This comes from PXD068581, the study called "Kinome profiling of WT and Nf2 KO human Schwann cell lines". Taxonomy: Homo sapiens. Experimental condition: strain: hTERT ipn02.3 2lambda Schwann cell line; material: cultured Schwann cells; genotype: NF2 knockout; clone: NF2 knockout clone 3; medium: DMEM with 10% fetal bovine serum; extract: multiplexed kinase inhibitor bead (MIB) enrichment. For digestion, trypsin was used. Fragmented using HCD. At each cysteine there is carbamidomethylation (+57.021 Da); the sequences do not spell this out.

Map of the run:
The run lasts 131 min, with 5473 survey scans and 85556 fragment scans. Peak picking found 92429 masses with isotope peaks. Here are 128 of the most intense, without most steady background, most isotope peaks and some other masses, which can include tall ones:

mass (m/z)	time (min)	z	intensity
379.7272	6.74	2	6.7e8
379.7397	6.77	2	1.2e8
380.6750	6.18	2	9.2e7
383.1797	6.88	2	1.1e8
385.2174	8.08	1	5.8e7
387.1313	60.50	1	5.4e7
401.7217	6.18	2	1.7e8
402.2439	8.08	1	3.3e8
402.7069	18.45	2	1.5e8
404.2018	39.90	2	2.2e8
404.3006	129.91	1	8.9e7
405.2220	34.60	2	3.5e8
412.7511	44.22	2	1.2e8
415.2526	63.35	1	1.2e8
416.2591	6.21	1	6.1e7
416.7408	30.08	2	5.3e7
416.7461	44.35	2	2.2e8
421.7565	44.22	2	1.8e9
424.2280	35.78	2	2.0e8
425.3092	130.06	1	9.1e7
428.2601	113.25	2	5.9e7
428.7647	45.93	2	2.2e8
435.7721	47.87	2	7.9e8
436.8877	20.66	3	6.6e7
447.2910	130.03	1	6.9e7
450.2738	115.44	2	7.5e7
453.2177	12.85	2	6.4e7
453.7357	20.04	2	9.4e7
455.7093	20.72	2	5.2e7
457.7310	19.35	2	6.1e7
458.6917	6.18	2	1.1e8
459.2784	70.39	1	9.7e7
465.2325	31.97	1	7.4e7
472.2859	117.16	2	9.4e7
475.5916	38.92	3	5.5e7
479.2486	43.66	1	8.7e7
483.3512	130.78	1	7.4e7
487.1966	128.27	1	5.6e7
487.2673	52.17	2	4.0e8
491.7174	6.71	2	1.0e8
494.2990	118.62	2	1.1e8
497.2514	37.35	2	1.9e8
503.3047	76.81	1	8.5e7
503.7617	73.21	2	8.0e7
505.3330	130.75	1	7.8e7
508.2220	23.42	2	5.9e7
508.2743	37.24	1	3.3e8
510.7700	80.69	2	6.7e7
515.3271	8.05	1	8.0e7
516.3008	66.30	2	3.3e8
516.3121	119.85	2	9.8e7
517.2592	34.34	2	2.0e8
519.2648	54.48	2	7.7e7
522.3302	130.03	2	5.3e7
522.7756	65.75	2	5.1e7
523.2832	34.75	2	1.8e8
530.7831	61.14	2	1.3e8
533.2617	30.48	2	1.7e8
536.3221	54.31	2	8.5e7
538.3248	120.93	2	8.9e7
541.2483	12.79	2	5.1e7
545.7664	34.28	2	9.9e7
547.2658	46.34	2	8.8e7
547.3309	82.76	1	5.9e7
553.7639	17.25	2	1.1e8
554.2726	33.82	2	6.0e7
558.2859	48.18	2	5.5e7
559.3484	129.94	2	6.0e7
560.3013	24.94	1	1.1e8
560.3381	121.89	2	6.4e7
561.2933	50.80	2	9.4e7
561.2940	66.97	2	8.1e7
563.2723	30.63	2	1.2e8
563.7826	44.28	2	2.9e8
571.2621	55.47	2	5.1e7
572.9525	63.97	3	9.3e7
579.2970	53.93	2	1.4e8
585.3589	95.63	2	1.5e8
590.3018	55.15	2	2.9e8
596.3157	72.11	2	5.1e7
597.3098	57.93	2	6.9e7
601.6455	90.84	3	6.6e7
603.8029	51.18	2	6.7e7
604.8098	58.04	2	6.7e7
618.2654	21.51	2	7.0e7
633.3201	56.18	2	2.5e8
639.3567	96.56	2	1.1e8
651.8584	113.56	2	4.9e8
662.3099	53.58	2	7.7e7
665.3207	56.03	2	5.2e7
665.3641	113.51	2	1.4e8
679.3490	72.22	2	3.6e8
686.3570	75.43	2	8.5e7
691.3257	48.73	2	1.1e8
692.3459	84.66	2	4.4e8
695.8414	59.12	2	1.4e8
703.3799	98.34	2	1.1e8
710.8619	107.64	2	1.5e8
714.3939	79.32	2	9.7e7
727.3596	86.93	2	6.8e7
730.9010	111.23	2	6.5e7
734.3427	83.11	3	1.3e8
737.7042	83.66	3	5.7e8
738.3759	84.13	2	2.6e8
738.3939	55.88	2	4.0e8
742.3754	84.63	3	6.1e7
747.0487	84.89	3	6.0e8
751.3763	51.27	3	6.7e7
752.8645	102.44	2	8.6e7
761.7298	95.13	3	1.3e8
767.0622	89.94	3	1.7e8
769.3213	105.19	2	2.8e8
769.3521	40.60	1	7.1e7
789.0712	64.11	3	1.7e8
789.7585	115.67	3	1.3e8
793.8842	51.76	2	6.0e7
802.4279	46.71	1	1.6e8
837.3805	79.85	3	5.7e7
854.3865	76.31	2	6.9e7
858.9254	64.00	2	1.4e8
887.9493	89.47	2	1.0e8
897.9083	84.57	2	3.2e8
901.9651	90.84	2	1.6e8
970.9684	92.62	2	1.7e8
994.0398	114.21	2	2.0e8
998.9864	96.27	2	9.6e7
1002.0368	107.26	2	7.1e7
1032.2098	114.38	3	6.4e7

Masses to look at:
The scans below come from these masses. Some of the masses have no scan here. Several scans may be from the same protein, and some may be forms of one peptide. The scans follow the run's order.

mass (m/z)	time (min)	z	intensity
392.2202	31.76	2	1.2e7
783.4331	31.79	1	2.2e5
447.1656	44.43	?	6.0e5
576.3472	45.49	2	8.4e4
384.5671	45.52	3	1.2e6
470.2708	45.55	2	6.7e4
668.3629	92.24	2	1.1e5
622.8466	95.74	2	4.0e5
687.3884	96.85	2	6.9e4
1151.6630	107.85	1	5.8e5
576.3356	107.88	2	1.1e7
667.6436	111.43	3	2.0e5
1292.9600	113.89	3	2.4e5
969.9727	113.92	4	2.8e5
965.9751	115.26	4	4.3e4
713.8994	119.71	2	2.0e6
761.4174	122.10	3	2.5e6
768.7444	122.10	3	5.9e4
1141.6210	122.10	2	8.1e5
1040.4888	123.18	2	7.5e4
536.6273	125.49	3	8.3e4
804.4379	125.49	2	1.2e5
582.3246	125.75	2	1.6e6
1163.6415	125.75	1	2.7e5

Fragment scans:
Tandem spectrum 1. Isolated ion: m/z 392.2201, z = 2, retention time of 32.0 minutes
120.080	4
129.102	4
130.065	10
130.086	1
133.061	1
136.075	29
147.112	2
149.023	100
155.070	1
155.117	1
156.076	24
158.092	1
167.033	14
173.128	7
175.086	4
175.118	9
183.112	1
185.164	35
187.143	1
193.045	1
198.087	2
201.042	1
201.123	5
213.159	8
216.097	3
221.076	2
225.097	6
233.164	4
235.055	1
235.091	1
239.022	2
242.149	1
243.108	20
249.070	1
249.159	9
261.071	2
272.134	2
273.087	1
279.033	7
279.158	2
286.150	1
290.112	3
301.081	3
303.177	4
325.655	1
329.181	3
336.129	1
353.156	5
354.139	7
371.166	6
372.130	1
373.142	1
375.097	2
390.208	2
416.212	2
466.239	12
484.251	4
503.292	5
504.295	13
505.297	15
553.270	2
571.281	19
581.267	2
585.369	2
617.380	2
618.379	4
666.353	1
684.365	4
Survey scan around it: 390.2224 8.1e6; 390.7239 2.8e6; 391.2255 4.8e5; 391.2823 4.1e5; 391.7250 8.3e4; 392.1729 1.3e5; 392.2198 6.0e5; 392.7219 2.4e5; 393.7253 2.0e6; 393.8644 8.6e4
Annotated peaks: 156.08: y1, 243.11: y2, 371.17: y3, 484.25: y4, 571.28: y5, 684.37: y6, 213.16: b2, 225.10: y2-18, 353.16: y3-18, 354.14: y3-17, 466.24: y4-18, 553.27: y5-18, 666.35: y6-18, 185.16: a2, 329.18: internal SIQ, 416.21: internal SIQS
Proposed peptide: VLSIQSH (0.99)

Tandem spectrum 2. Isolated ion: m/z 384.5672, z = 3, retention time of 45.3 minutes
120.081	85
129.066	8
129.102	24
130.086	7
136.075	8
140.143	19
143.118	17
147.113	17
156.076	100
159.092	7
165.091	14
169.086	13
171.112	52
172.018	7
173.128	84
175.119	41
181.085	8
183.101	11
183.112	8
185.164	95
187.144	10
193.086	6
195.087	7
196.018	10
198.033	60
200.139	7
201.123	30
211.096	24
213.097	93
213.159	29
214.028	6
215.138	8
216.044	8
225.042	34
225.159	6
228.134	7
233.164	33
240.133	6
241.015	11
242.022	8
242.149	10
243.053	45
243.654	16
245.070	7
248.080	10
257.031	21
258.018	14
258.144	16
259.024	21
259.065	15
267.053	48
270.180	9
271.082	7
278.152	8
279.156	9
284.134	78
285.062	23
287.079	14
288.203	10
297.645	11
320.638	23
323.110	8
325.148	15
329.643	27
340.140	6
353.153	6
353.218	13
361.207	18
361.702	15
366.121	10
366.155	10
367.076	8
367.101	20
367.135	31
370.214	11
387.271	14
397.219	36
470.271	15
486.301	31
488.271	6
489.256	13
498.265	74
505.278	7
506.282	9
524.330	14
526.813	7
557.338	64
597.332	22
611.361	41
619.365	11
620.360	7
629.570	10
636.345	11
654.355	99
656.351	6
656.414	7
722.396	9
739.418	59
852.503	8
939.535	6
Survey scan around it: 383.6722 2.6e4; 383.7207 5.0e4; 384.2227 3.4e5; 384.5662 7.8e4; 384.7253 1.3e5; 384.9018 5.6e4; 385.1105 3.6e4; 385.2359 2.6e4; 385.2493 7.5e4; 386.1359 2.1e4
Against scan 1, the neutral mass is about 368.25 Da heavier. Recurring here: scan 1's b2. Moved by the same mass: that scan's y1 to 524.33 (y4 here), y2 to 611.36 (y5 here), y3 to 739.42 (y6 here), y4 to 852.50 (y7 here), y5 to 939.54 (y8 here).
Annotated peaks: 175.12: y1, 288.20: y2, 387.27: y3, 524.33: y4, 611.36: y5, 739.42: y6, 370.21: y6^2, 852.50: y7, 939.54: y8, 470.27: y8^2, 526.81: y9^2, 213.16: b2, 722.40: y6-17, 361.21: y6-18^2, 361.70: y6-17^2, 185.16: a2
Proposed peptide: VLSIQSHVIR (0.99)

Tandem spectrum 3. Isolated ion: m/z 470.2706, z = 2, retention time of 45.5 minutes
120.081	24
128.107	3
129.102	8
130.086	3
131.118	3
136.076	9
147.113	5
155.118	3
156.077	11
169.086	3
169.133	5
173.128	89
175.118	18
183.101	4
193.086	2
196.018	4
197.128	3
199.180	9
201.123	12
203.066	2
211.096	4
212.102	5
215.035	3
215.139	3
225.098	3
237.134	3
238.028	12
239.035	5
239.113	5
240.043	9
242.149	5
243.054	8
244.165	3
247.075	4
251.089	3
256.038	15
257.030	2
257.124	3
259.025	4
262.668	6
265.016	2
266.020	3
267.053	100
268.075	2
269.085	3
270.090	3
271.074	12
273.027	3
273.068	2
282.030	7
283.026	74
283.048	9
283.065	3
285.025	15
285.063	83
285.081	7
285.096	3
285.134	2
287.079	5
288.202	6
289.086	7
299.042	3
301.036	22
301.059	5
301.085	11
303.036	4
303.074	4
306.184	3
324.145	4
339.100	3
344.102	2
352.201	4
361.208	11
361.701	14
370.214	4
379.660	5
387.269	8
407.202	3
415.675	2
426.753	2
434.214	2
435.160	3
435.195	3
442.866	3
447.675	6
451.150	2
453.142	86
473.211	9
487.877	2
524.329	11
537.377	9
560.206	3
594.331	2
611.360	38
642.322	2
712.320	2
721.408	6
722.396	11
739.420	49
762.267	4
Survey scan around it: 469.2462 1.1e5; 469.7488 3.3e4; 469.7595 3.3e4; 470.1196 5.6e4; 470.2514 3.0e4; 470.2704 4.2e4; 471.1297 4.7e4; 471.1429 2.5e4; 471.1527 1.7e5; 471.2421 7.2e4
Relative to scan 2, the neutral mass is about 212.15 Da lighter. The two peak together, so the shorter may have broken off the longer in the ion source. The peaks in common include that scan's y1, y2, y3, y4, y5, y6 and y6^2.
Annotated peaks: 175.12: y1, 288.20: y2, 387.27: y3, 524.33: y4, 262.67: y4^2, 611.36: y5, 306.18: y5^2, 739.42: y6, 370.21: y6^2, 426.75: y7^2, 201.12: b2, 594.33: y5-17, 721.41: y6-18, 722.40: y6-17, 361.21: y6-18^2, 361.70: y6-17^2, 173.13: a2
Proposed peptide: SIQSHVIR (0.99)

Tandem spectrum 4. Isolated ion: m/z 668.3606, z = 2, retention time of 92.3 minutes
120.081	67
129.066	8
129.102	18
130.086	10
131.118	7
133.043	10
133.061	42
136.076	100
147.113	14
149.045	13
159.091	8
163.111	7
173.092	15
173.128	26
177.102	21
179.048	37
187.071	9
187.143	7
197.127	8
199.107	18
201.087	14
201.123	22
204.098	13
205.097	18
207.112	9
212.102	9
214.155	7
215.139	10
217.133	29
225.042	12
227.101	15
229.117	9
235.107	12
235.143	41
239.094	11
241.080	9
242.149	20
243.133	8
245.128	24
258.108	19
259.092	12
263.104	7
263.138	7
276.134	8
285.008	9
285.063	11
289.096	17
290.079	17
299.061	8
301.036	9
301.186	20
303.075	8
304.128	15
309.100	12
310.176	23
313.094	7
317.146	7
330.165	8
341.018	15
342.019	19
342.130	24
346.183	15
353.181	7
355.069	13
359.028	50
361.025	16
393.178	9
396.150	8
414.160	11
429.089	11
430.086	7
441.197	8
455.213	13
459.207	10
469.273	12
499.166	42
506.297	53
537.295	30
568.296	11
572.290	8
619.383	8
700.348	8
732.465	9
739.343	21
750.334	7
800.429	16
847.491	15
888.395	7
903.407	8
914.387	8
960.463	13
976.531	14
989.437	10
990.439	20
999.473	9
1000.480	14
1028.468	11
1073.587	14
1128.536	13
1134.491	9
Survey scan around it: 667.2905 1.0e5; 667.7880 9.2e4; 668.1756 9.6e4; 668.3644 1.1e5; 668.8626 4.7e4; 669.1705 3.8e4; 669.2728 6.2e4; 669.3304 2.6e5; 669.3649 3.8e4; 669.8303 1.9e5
Annotated peaks: 147.11: y1, 310.18: y2, 506.30: y4, 619.38: y5, 732.47: y6, 847.49: y7, 976.53: y8, 1073.59: y9, 537.30: y9^2, 263.14: b2, 129.10: y1-18, 130.09: y1-17, 245.13: b2-18, 235.14: a2, 342.13: internal PED, 441.20: internal VPED, 455.21: internal PEDL, 568.30: internal PEDLL, 136.08: imm Y
Proposed peptide: YVPEDLLPVYK (0.99)

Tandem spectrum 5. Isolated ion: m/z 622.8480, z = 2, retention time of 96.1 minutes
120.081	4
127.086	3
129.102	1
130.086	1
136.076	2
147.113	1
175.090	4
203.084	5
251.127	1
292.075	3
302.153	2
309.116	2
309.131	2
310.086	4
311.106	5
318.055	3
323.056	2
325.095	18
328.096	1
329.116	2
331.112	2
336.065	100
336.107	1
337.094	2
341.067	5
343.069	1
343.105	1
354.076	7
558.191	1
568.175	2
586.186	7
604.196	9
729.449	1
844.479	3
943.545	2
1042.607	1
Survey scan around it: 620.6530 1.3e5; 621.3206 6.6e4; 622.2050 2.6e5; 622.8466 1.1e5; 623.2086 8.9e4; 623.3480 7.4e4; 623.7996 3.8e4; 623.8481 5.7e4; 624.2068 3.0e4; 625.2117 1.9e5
Annotated peaks: 147.11: y1, 729.45: y6, 844.48: y7, 943.55: y8, 1042.61: y9, 203.08: b2, 302.15: b3, 129.10: y1-18, 130.09: y1-17, 175.09: a2
Proposed peptide: AMVVDIVQELK (0.90)

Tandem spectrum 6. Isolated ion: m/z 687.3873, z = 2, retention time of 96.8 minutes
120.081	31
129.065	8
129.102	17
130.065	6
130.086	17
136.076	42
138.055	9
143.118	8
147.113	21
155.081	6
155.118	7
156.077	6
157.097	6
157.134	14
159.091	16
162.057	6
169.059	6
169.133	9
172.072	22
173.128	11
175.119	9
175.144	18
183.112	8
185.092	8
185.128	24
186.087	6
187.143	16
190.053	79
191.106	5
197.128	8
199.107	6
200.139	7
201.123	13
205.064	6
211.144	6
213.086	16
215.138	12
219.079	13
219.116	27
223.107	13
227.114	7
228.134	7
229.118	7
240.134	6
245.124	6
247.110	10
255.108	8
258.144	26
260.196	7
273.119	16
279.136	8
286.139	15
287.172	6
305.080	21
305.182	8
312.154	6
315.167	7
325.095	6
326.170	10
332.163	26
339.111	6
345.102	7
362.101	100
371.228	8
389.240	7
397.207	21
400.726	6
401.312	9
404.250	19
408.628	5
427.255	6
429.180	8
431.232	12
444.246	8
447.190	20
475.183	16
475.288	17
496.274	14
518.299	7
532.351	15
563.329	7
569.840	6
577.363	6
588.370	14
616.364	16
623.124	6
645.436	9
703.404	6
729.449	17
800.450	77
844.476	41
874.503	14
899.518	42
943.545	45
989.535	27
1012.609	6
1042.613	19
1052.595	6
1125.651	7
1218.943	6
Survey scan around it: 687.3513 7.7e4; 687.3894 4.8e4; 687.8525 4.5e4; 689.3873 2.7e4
Relative to scan 5, the neutral mass is about 129.08 Da heavier. Shared peaks include scan 5's y1, y6, y7, y8 and y9. Shifted by that mass: that scan's b2 to 332.16 (b3 here), b3 to 431.23 (b4 here).
Annotated peaks: 147.11: y1, 260.20: y2, 389.24: y3, 616.36: y5, 729.45: y6, 844.48: y7, 943.55: y8, 1042.61: y9, 185.13: b2, 332.16: b3, 431.23: b4, 129.10: y1-18, 130.09: y1-17, 371.23: y3-18, 1125.65: y10-64, 157.13: a2
Proposed peptide: LAM(ox)VVDIVQELK (0.99)

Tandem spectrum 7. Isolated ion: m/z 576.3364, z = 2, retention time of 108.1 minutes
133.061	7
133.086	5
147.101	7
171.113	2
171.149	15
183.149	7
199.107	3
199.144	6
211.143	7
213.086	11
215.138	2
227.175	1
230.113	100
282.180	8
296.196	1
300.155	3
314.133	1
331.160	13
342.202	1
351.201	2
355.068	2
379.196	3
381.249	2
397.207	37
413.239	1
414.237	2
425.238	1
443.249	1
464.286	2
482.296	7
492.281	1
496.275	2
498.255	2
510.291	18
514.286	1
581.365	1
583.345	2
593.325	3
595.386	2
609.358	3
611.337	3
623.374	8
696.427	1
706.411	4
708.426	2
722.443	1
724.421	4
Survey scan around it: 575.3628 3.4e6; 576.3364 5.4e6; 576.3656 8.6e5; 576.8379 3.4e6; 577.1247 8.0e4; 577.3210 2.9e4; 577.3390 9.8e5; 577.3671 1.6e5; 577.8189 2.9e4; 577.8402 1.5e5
Annotated peaks: 133.06: y1, 230.11: y2, 331.16: y3, 199.14: b2, 296.20: b3, 708.43: b7, 213.09: y2-17, 314.13: y3-17, 171.15: a2, 171.11: internal TP-28, 183.15: internal PL-28, 199.11: internal TP, 211.14: internal PL, 215.14: internal IT, 227.18: internal II, 282.18: internal PLA, 300.16: internal LAD, 342.20: internal DII, 381.25: internal VPLA, 397.21: internal PLAD, 413.24: internal LADI, 443.25: internal DIIT, 510.29: internal PLADI, 623.37: internal PLADII
Proposed peptide: VVPLADIITPN (0.99)

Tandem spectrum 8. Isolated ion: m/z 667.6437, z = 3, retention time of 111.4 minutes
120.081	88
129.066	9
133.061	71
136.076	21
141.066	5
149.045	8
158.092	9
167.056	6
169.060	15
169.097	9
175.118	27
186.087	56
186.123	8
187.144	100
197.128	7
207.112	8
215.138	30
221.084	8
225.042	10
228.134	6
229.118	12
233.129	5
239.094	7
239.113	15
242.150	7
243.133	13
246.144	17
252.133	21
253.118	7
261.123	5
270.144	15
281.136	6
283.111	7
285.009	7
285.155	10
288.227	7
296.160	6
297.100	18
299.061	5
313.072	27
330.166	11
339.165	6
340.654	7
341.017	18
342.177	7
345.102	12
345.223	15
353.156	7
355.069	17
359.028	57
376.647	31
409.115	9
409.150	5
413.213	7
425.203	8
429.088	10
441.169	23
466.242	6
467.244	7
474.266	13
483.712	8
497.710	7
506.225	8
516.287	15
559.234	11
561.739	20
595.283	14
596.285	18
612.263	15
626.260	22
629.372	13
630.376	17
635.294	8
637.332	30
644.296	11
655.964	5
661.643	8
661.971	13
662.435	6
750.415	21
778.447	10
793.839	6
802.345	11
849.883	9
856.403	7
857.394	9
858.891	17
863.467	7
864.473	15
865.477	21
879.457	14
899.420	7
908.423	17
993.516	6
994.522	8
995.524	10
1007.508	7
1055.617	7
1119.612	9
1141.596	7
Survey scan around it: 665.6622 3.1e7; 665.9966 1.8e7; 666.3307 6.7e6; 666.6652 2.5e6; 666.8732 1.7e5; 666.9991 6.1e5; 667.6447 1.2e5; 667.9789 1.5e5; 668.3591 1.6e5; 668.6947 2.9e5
Annotated peaks: 175.12: y1, 345.22: y3, 474.27: y4, 637.33: y5, 750.42: y6, 879.46: y7, 1007.51: y8, 644.30: y10^2, 802.35: y13^2, 858.89: y14^2, 908.42: y15^2, 186.09: b2, 285.16: b3, 635.29: y10-18^2, 793.84: y13-17^2, 849.88: y14-18^2, 899.42: y15-18^2, 169.06: b2-17, 158.09: a2, 661.64: parent-18^3, 661.97: parent-17^3, 136.08: imm Y
Proposed peptide: GQVLNSDELQELYEGLR plus a calcium ion in place of two protons (+37.947 Da), site not determined (0.90)

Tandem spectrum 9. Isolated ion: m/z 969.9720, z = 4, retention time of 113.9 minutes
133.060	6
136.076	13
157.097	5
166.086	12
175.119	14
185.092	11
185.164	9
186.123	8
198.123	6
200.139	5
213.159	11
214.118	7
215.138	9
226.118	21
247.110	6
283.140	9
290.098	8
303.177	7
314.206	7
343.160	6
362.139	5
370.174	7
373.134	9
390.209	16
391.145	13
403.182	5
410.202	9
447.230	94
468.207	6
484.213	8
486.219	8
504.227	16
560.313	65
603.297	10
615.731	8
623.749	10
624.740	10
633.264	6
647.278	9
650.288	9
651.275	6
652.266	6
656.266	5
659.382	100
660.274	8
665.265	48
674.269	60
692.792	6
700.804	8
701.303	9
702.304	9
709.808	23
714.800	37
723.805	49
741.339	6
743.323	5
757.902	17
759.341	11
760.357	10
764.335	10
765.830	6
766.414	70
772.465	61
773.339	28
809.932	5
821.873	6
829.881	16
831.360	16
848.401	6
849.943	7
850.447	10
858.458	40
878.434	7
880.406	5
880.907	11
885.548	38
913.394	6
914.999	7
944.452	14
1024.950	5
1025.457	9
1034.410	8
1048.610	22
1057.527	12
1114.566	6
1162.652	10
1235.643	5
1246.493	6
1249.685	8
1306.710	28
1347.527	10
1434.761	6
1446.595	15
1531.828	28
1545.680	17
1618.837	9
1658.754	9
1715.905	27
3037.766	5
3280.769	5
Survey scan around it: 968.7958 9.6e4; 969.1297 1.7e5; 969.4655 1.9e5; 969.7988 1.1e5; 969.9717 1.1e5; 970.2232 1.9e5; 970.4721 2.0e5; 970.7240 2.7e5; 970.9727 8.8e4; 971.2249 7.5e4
Annotated peaks: 175.12: y1, 303.18: y2, 390.21: y3, 447.23: y4, 560.31: y5, 659.38: y6, 772.47: y7, 885.55: y8, 1048.61: y9, 1162.65: y10, 1249.69: y11, 1306.71: y12, 1434.76: y13, 1531.83: y14, 766.41: y14^2, 1618.84: y15, 809.93: y15^2, 1715.91: y16, 858.46: y16^2, 915.00: y17^2, 247.11: b2, 362.14: b3, 743.32: b6, 1034.41: b9, 1246.49: b11, 623.75: b11^2, 1347.53: b12, 674.27: b12^2, 1446.60: b13, 723.81: b13^2, 1545.68: b14, 773.34: b14^2, 1658.75: b15, 829.88: b15^2, 880.41: b16^2, 1024.95: b19^2, 757.90: y14-17^2, 849.94: y16-17^2, 913.39: b8-64, 665.27: b12-18^2, 714.80: b13-18^2, 764.34: b14-18^2, 157.10: internal PS-28, 185.09: internal PS, 185.16: internal VI-28, 198.12: internal PQ-28, 213.16: internal VI, 215.14: internal IT, 226.12: internal PQ, 283.14: internal PQG, 290.10: internal SSD, 314.21: internal VIT, 370.17: internal SPQG, 391.15: internal TSSD, 403.18: internal SSDL, 410.20: internal PSPQ, 484.21: internal PQGSN, 647.28: internal PQGSNY, 136.08: imm Y, 850.45: y16-17^2+i, 880.91: b16^2+i, 1025.46: b19^2+i
Proposed peptide: VM(ox)DMLHSM(ox)GPDTVVITSSDLPSPQGSNYLIVLGSQR (0.90); or VM(ox)DM(ox)LHSMGPDTVVITSSDLPSPQGSNYLIVLGSQR (0.05)
Same sequence; the site is what is uncertain.

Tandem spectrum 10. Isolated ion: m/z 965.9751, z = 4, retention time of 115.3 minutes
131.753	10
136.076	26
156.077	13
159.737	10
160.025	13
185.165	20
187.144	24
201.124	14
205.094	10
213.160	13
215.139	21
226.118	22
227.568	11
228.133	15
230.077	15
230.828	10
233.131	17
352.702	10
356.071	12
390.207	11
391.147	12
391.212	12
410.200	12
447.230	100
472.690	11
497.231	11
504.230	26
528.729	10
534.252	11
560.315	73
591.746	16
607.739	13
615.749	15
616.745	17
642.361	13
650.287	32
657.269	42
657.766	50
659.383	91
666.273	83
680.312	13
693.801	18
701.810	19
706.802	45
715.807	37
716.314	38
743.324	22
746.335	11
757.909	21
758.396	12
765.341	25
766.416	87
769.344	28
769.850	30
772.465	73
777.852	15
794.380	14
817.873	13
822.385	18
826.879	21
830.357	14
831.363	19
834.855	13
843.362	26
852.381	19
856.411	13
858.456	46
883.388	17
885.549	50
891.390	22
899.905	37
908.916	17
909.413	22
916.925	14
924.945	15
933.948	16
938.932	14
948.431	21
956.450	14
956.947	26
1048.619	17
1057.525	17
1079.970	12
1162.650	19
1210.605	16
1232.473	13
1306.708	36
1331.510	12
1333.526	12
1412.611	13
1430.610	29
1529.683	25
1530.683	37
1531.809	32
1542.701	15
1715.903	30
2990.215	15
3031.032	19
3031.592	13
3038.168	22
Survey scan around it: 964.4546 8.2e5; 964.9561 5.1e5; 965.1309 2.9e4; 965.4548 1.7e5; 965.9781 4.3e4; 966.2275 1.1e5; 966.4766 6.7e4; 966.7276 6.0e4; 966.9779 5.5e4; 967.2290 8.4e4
Compared with scan 9, this peptide measures about 15.99 Da lighter. Recurring here: scan 9's y8, y9, y10, y12, y14, y14^2, y16 and y16^2. Shifted by that mass, divided by the ion's charge: that scan's b11^2 to 615.75, b12^2 to 666.27, b13 to 1430.61, b13^2 to 715.81, b14 to 1529.68.
Annotated peaks: 390.21: y3, 447.23: y4, 560.32: y5, 659.38: y6, 772.47: y7, 885.55: y8, 1048.62: y9, 1162.65: y10, 1306.71: y12, 1531.81: y14, 766.42: y14^2, 1715.90: y16, 858.46: y16^2, 743.32: b6, 830.36: b7, 615.75: b11^2, 666.27: b12^2, 1430.61: b13, 715.81: b13^2, 1529.68: b14, 765.34: b14^2, 642.36: y6-17, 757.91: y14-17^2, 657.27: b12-18^2, 1412.61: b13-18, 706.80: b13-18^2, 185.17: internal VI-28, 187.14: internal IT-28, 201.12: internal TV, 213.16: internal VI, 215.14: internal IT, 226.12: internal PQ, 391.15: internal TSSD, 410.20: internal PSPQ, 136.08: imm Y, 657.77: b12-18^2+i, 716.31: b13^2+i, 1530.68: b14+i
Proposed peptide: VMDM(ox)LHSMGPDTVVITSSDLPSPQGSNYLIVLGSQR (0.55); or VM(ox)DMLHSMGPDTVVITSSDLPSPQGSNYLIVLGSQR (0.35)
Same sequence; the site is what is uncertain.

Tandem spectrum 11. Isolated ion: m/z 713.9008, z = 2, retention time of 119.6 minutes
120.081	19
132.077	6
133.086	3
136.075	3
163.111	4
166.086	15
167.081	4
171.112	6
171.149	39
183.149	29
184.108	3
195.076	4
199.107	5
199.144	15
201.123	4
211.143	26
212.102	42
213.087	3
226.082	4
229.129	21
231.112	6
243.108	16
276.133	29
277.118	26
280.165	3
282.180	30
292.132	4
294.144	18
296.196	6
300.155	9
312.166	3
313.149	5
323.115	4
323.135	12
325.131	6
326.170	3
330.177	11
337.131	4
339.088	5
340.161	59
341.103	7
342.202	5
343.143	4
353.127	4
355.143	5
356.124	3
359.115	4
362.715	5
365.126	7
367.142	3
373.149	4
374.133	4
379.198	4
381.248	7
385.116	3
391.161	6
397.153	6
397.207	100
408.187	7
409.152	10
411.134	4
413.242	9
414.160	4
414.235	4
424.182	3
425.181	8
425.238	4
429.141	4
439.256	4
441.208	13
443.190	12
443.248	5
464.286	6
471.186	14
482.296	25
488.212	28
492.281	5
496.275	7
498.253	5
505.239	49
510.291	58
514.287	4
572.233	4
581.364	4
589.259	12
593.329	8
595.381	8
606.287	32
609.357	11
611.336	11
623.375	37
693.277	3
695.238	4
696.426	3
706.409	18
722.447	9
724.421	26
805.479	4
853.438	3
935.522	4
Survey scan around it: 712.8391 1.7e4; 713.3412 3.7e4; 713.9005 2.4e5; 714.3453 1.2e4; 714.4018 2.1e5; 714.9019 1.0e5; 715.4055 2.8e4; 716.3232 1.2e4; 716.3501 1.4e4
Relative to scan 7, this peptide measures about 275.13 Da heavier. Shared peaks include scan 7's b2 and b3. Moved by the same mass: that scan's y1 to 408.19 (y3 here), y2 to 505.24 (y4 here), y3 to 606.29 (y5 here).
Annotated peaks: 166.09: y1, 294.14: y2, 408.19: y3, 505.24: y4, 606.29: y5, 199.14: b2, 296.20: b3, 276.13: y2-18, 277.12: y2-17, 391.16: y3-17, 488.21: y4-17, 589.26: y5-17, 171.15: a2, 282.18: internal PLA, 300.16: internal LAD, 313.15: internal TPN, 340.16: internal PNQ, 342.20: internal DII, 381.25: internal VPLA, 397.21: internal PLAD, 413.24: internal LADI, 441.21: internal TPNQ, 443.25: internal DIIT, 510.29: internal PLADI, 623.38: internal PLADII, 120.08: imm F
Proposed peptide: VVPLADIITPNQF (0.99)

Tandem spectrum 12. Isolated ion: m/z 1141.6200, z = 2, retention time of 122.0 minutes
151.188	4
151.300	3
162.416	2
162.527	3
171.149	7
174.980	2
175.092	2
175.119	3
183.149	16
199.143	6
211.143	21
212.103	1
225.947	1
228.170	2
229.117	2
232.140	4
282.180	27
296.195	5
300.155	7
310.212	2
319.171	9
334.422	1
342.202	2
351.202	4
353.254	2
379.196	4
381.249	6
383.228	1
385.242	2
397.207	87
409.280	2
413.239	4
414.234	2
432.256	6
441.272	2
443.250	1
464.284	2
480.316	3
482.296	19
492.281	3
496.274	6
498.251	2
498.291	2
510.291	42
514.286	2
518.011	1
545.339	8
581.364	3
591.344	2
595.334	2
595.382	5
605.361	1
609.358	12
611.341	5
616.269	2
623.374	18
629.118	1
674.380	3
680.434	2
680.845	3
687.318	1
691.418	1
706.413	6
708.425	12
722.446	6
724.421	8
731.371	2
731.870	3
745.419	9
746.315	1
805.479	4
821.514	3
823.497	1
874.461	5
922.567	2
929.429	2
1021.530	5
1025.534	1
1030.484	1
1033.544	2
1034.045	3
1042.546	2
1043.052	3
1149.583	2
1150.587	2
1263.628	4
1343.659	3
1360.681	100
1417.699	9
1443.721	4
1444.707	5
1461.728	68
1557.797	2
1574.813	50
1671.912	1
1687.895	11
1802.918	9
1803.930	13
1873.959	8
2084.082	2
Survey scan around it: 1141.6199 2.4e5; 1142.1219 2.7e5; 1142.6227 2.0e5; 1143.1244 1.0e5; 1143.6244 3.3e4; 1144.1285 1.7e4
Against scan 11, the neutral mass is about 855.44 Da heavier. The peaks in common include that scan's b2 and b3. Moved by the same mass: that scan's y1 to 1021.53 (y9 here), y2 to 1149.58 (y10 here), y3 to 1263.63 (y11 here), y4 to 1360.68 (y12 here), y5 to 1461.73 (y13 here).
Annotated peaks: 175.12: y1, 232.14: y2, 319.17: y3, 432.26: y4, 545.34: y5, 674.38: y6, 745.42: y7, 874.46: y8, 1021.53: y9, 1149.58: y10, 1263.63: y11, 1360.68: y12, 680.85: y12^2, 1461.73: y13, 731.37: y13^2, 1574.81: y14, 1687.90: y15, 1802.92: y16, 1873.96: y17, 2084.08: y19, 1042.55: y19^2, 199.14: b2, 296.20: b3, 409.28: b4, 480.32: b5, 708.43: b7, 821.51: b8, 1343.66: y12-17, 1443.72: y13-18, 1444.71: y13-17, 1557.80: y14-17, 1033.54: y19-18^2, 1034.05: y19-17^2, 171.15: a2, 680.43: a7, 183.15: internal PL-28, 211.14: internal PL, 212.10: internal PN, 229.12: internal DI, 282.18: internal PLA, 300.16: internal LAD, 310.21: internal VPL, 342.20: internal DII, 381.25: internal VPLA, 397.21: internal PLAD, 413.24: internal LADI, 443.25: internal DIIT, 510.29: internal PLADI, 616.27: internal PNQFE, 623.37: internal PLADII, 731.87: y13^2+i, 1043.05: y19^2+i, 1150.59: y10+i, 1803.93: y16+i
Proposed peptide: VVPLADIITPNQFEAELLSGR (0.99)

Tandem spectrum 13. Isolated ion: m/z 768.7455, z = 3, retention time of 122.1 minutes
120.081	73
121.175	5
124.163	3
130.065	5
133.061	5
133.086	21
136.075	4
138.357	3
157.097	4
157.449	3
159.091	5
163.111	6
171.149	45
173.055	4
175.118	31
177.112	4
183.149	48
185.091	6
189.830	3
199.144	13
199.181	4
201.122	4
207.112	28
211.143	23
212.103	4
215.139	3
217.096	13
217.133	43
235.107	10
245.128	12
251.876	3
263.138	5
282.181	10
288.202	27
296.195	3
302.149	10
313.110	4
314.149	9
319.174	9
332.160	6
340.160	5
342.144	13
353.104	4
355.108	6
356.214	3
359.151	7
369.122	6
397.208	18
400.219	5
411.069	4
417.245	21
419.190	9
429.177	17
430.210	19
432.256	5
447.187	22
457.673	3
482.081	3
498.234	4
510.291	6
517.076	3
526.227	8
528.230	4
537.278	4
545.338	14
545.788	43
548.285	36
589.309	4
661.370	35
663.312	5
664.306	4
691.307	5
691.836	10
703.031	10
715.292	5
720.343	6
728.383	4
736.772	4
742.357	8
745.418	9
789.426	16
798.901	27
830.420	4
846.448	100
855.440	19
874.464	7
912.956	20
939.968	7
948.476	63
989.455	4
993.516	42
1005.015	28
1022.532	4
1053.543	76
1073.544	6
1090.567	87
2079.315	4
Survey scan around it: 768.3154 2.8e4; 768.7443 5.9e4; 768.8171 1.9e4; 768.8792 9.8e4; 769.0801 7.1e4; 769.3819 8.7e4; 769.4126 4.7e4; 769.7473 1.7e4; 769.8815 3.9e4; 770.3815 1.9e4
Compared with scan 12, the neutral mass is about 21.99 Da heavier. The peaks in common include scan 12's b2, b3, y1, y3, y4, y5 and y7. Moved by the same mass, divided by the ion's charge: that scan's y12^2 to 691.84, y13^2 to 742.36, y19^2 to 1053.54.
Annotated peaks: 175.12: y1, 319.17: y3, 432.26: y4, 545.34: y5, 745.42: y7, 691.84: y12^2, 742.36: y13^2, 798.90: y14^2, 855.44: y15^2, 912.96: y16^2, 948.48: y17^2, 1005.02: y18^2, 1053.54: y19^2, 199.14: b2, 296.20: b3, 939.97: y17-17^2, 171.15: a2, 282.18: internal PLA, 340.16: internal PNQ, 356.21: internal ELL, 397.21: internal PLAD, 510.29: internal PLADI, 120.08: imm F
Proposed peptide: VVPLADIITPNQFEAELLSGR, carrying a sodium ion in place of a proton (+21.982 Da) at an undetermined site (0.90)

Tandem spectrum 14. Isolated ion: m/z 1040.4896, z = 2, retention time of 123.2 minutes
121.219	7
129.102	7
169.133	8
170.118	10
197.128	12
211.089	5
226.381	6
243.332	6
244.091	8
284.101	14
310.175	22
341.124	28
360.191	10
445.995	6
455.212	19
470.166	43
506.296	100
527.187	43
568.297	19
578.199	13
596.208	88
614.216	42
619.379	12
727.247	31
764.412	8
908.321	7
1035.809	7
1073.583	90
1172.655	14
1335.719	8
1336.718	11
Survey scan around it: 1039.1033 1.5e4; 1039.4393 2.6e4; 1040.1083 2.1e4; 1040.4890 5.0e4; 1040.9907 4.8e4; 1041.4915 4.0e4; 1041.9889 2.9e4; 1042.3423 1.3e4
Compared with scan 4, this peptide measures about 744.26 Da heavier. Recurring here: scan 4's y2, y4, y5 and y9.
Annotated peaks: 310.18: y2, 506.30: y4, 619.38: y5, 1073.58: y9, 1172.66: y10, 1335.72: y11, 284.10: b2, 341.12: b3, 470.17: b4, 527.19: b5, 614.22: b6, 908.32: b8, 129.10: y1-18, 596.21: b6-18, 727.25: b7-18, 169.13: internal VP-28, 197.13: internal VP, 244.09: internal GEG, 360.19: internal YVP, 455.21: internal PEDL, 568.30: internal PEDLL, 1336.72: y11+i
Proposed peptide: WD(-h2o)GEGSMYVPEDLLPVYK (0.85)

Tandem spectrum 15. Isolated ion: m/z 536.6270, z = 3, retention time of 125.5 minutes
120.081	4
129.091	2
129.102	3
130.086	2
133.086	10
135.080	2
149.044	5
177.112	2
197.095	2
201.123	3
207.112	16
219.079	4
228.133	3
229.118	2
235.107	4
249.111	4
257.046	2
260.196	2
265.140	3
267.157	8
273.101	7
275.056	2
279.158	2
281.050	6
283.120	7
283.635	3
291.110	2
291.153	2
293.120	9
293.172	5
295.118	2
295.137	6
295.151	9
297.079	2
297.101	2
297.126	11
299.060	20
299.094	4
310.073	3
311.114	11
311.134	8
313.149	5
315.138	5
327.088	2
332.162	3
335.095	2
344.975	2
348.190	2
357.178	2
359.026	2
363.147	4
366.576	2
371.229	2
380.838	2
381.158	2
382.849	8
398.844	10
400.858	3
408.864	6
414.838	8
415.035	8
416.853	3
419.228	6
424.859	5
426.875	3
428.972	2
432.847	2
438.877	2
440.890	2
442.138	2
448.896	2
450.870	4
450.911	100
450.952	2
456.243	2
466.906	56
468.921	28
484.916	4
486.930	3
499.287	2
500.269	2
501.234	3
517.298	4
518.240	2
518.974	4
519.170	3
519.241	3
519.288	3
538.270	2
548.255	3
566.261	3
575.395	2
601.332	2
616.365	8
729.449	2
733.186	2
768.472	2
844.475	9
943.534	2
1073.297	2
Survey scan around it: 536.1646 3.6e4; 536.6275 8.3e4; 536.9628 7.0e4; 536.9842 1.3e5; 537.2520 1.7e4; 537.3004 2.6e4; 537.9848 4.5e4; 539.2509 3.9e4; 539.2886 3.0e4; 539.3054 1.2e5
Compared with scan 6, the neutral mass is about 234.10 Da heavier. Shared peaks include that scan's y2, y5, y6 and y7. Moved by the same mass: that scan's b2 to 419.23 (b4 here), b3 to 566.26 (b5 here).
Annotated peaks: 260.20: y2, 517.30: y4, 616.37: y5, 729.45: y6, 844.48: y7, 235.11: b2, 348.19: b3, 419.23: b4, 566.26: b5, 129.10: y1-18, 130.09: y1-17, 371.23: y3-18, 499.29: y4-18, 500.27: y4-17, 548.26: b5-18, 601.33: b6-64, 207.11: a2, 538.27: a5, 120.08: imm F
Proposed peptide: SFLAM(ox)VVDIVQELK (0.90)

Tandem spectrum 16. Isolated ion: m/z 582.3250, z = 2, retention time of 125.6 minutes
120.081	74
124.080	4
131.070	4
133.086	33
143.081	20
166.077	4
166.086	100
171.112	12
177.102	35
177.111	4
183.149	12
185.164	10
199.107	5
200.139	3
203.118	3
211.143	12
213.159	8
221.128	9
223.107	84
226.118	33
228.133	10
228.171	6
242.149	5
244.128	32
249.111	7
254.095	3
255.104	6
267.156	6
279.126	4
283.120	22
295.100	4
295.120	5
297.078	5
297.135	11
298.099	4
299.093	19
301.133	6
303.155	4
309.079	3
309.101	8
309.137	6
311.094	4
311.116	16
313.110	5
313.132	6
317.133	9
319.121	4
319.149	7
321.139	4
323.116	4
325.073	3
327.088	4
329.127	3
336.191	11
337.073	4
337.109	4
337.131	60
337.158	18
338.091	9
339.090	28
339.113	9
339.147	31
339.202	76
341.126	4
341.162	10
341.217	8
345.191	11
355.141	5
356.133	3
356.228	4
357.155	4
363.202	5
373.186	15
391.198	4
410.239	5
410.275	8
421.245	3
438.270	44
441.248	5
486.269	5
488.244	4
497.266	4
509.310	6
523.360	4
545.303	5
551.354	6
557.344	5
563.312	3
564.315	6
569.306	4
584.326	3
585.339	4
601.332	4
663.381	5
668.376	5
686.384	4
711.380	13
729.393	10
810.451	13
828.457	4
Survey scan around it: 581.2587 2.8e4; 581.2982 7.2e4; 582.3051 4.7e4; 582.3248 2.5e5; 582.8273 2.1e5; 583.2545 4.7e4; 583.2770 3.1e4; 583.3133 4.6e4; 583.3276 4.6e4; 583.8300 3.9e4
Annotated peaks: 166.09: y1, 223.11: y2, 336.19: y3, 563.31: y5, 143.08: b2, 244.13: b3, 391.20: b4, 488.24: b5, 601.33: b6, 729.39: b7, 828.46: b8, 226.12: b3-18, 373.19: b4-18, 711.38: b7-18, 810.45: b8-18, 363.20: a4, 339.20: internal PLQ, 341.22: internal LQV, 438.27: internal PLQV, 486.27: internal FPLQ, 551.35: internal PLQVL, 120.08: imm F
Proposed peptide: AATFPLQVLGF (0.99)

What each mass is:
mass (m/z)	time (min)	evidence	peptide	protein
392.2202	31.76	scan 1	VLSIQSH	PDXK
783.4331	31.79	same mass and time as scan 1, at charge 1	VLSIQSH	PDXK
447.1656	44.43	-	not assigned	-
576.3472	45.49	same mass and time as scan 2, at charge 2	VLSIQSHVIR	PDXK
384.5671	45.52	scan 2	VLSIQSHVIR	PDXK
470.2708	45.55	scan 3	SIQSHVIR	PDXK
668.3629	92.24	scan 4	YVPEDLLPVYK	PDXK
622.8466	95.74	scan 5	AMVVDIVQELK	PDXK
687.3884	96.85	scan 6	LAM(ox)VVDIVQELK	PDXK
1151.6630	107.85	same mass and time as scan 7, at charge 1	VVPLADIITPN	PDXK
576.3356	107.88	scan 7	VVPLADIITPN	PDXK
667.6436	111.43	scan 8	GQVLNSDELQELYEGLR plus a calcium ion in place of two protons (+37.947 Da), site not determined	PDXK
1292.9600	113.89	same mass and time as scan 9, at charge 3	VM(ox)DMLHSM(ox)GPDTVVITSSDLPSPQGSNYLIVLGSQR (site uncertain)	PDXK
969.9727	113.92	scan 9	VM(ox)DMLHSM(ox)GPDTVVITSSDLPSPQGSNYLIVLGSQR (site uncertain)	PDXK
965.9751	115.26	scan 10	VMDM(ox)LHSMGPDTVVITSSDLPSPQGSNYLIVLGSQR (site uncertain)	PDXK
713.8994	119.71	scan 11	VVPLADIITPNQF	PDXK
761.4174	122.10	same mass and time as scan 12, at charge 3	VVPLADIITPNQFEAELLSGR	PDXK
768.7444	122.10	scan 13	VVPLADIITPNQFEAELLSGR + a sodium ion in place of a proton (+21.982 Da) (site open)	PDXK
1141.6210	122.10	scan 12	VVPLADIITPNQFEAELLSGR	PDXK
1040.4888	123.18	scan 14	WD(-h2o)GEGSMYVPEDLLPVYK	PDXK
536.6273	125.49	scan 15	SFLAM(ox)VVDIVQELK	PDXK
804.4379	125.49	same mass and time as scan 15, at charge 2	SFLAM(ox)VVDIVQELK	PDXK
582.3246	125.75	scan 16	AATFPLQVLGF	PDXK
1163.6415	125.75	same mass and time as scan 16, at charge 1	AATFPLQVLGF	PDXK

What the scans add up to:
- Scans 1, 2, 3, 4, 5, 6, 7, 8, 9, 10, 11, 12, 13, 14, 15 and 16: 14 peptides of Pyridoxal kinase (PDXK, O00764). These scans cover residues 7-16, 23-33, 54-70, 89-102, 120-137, 140-160 and 171-206 of its 312 residues.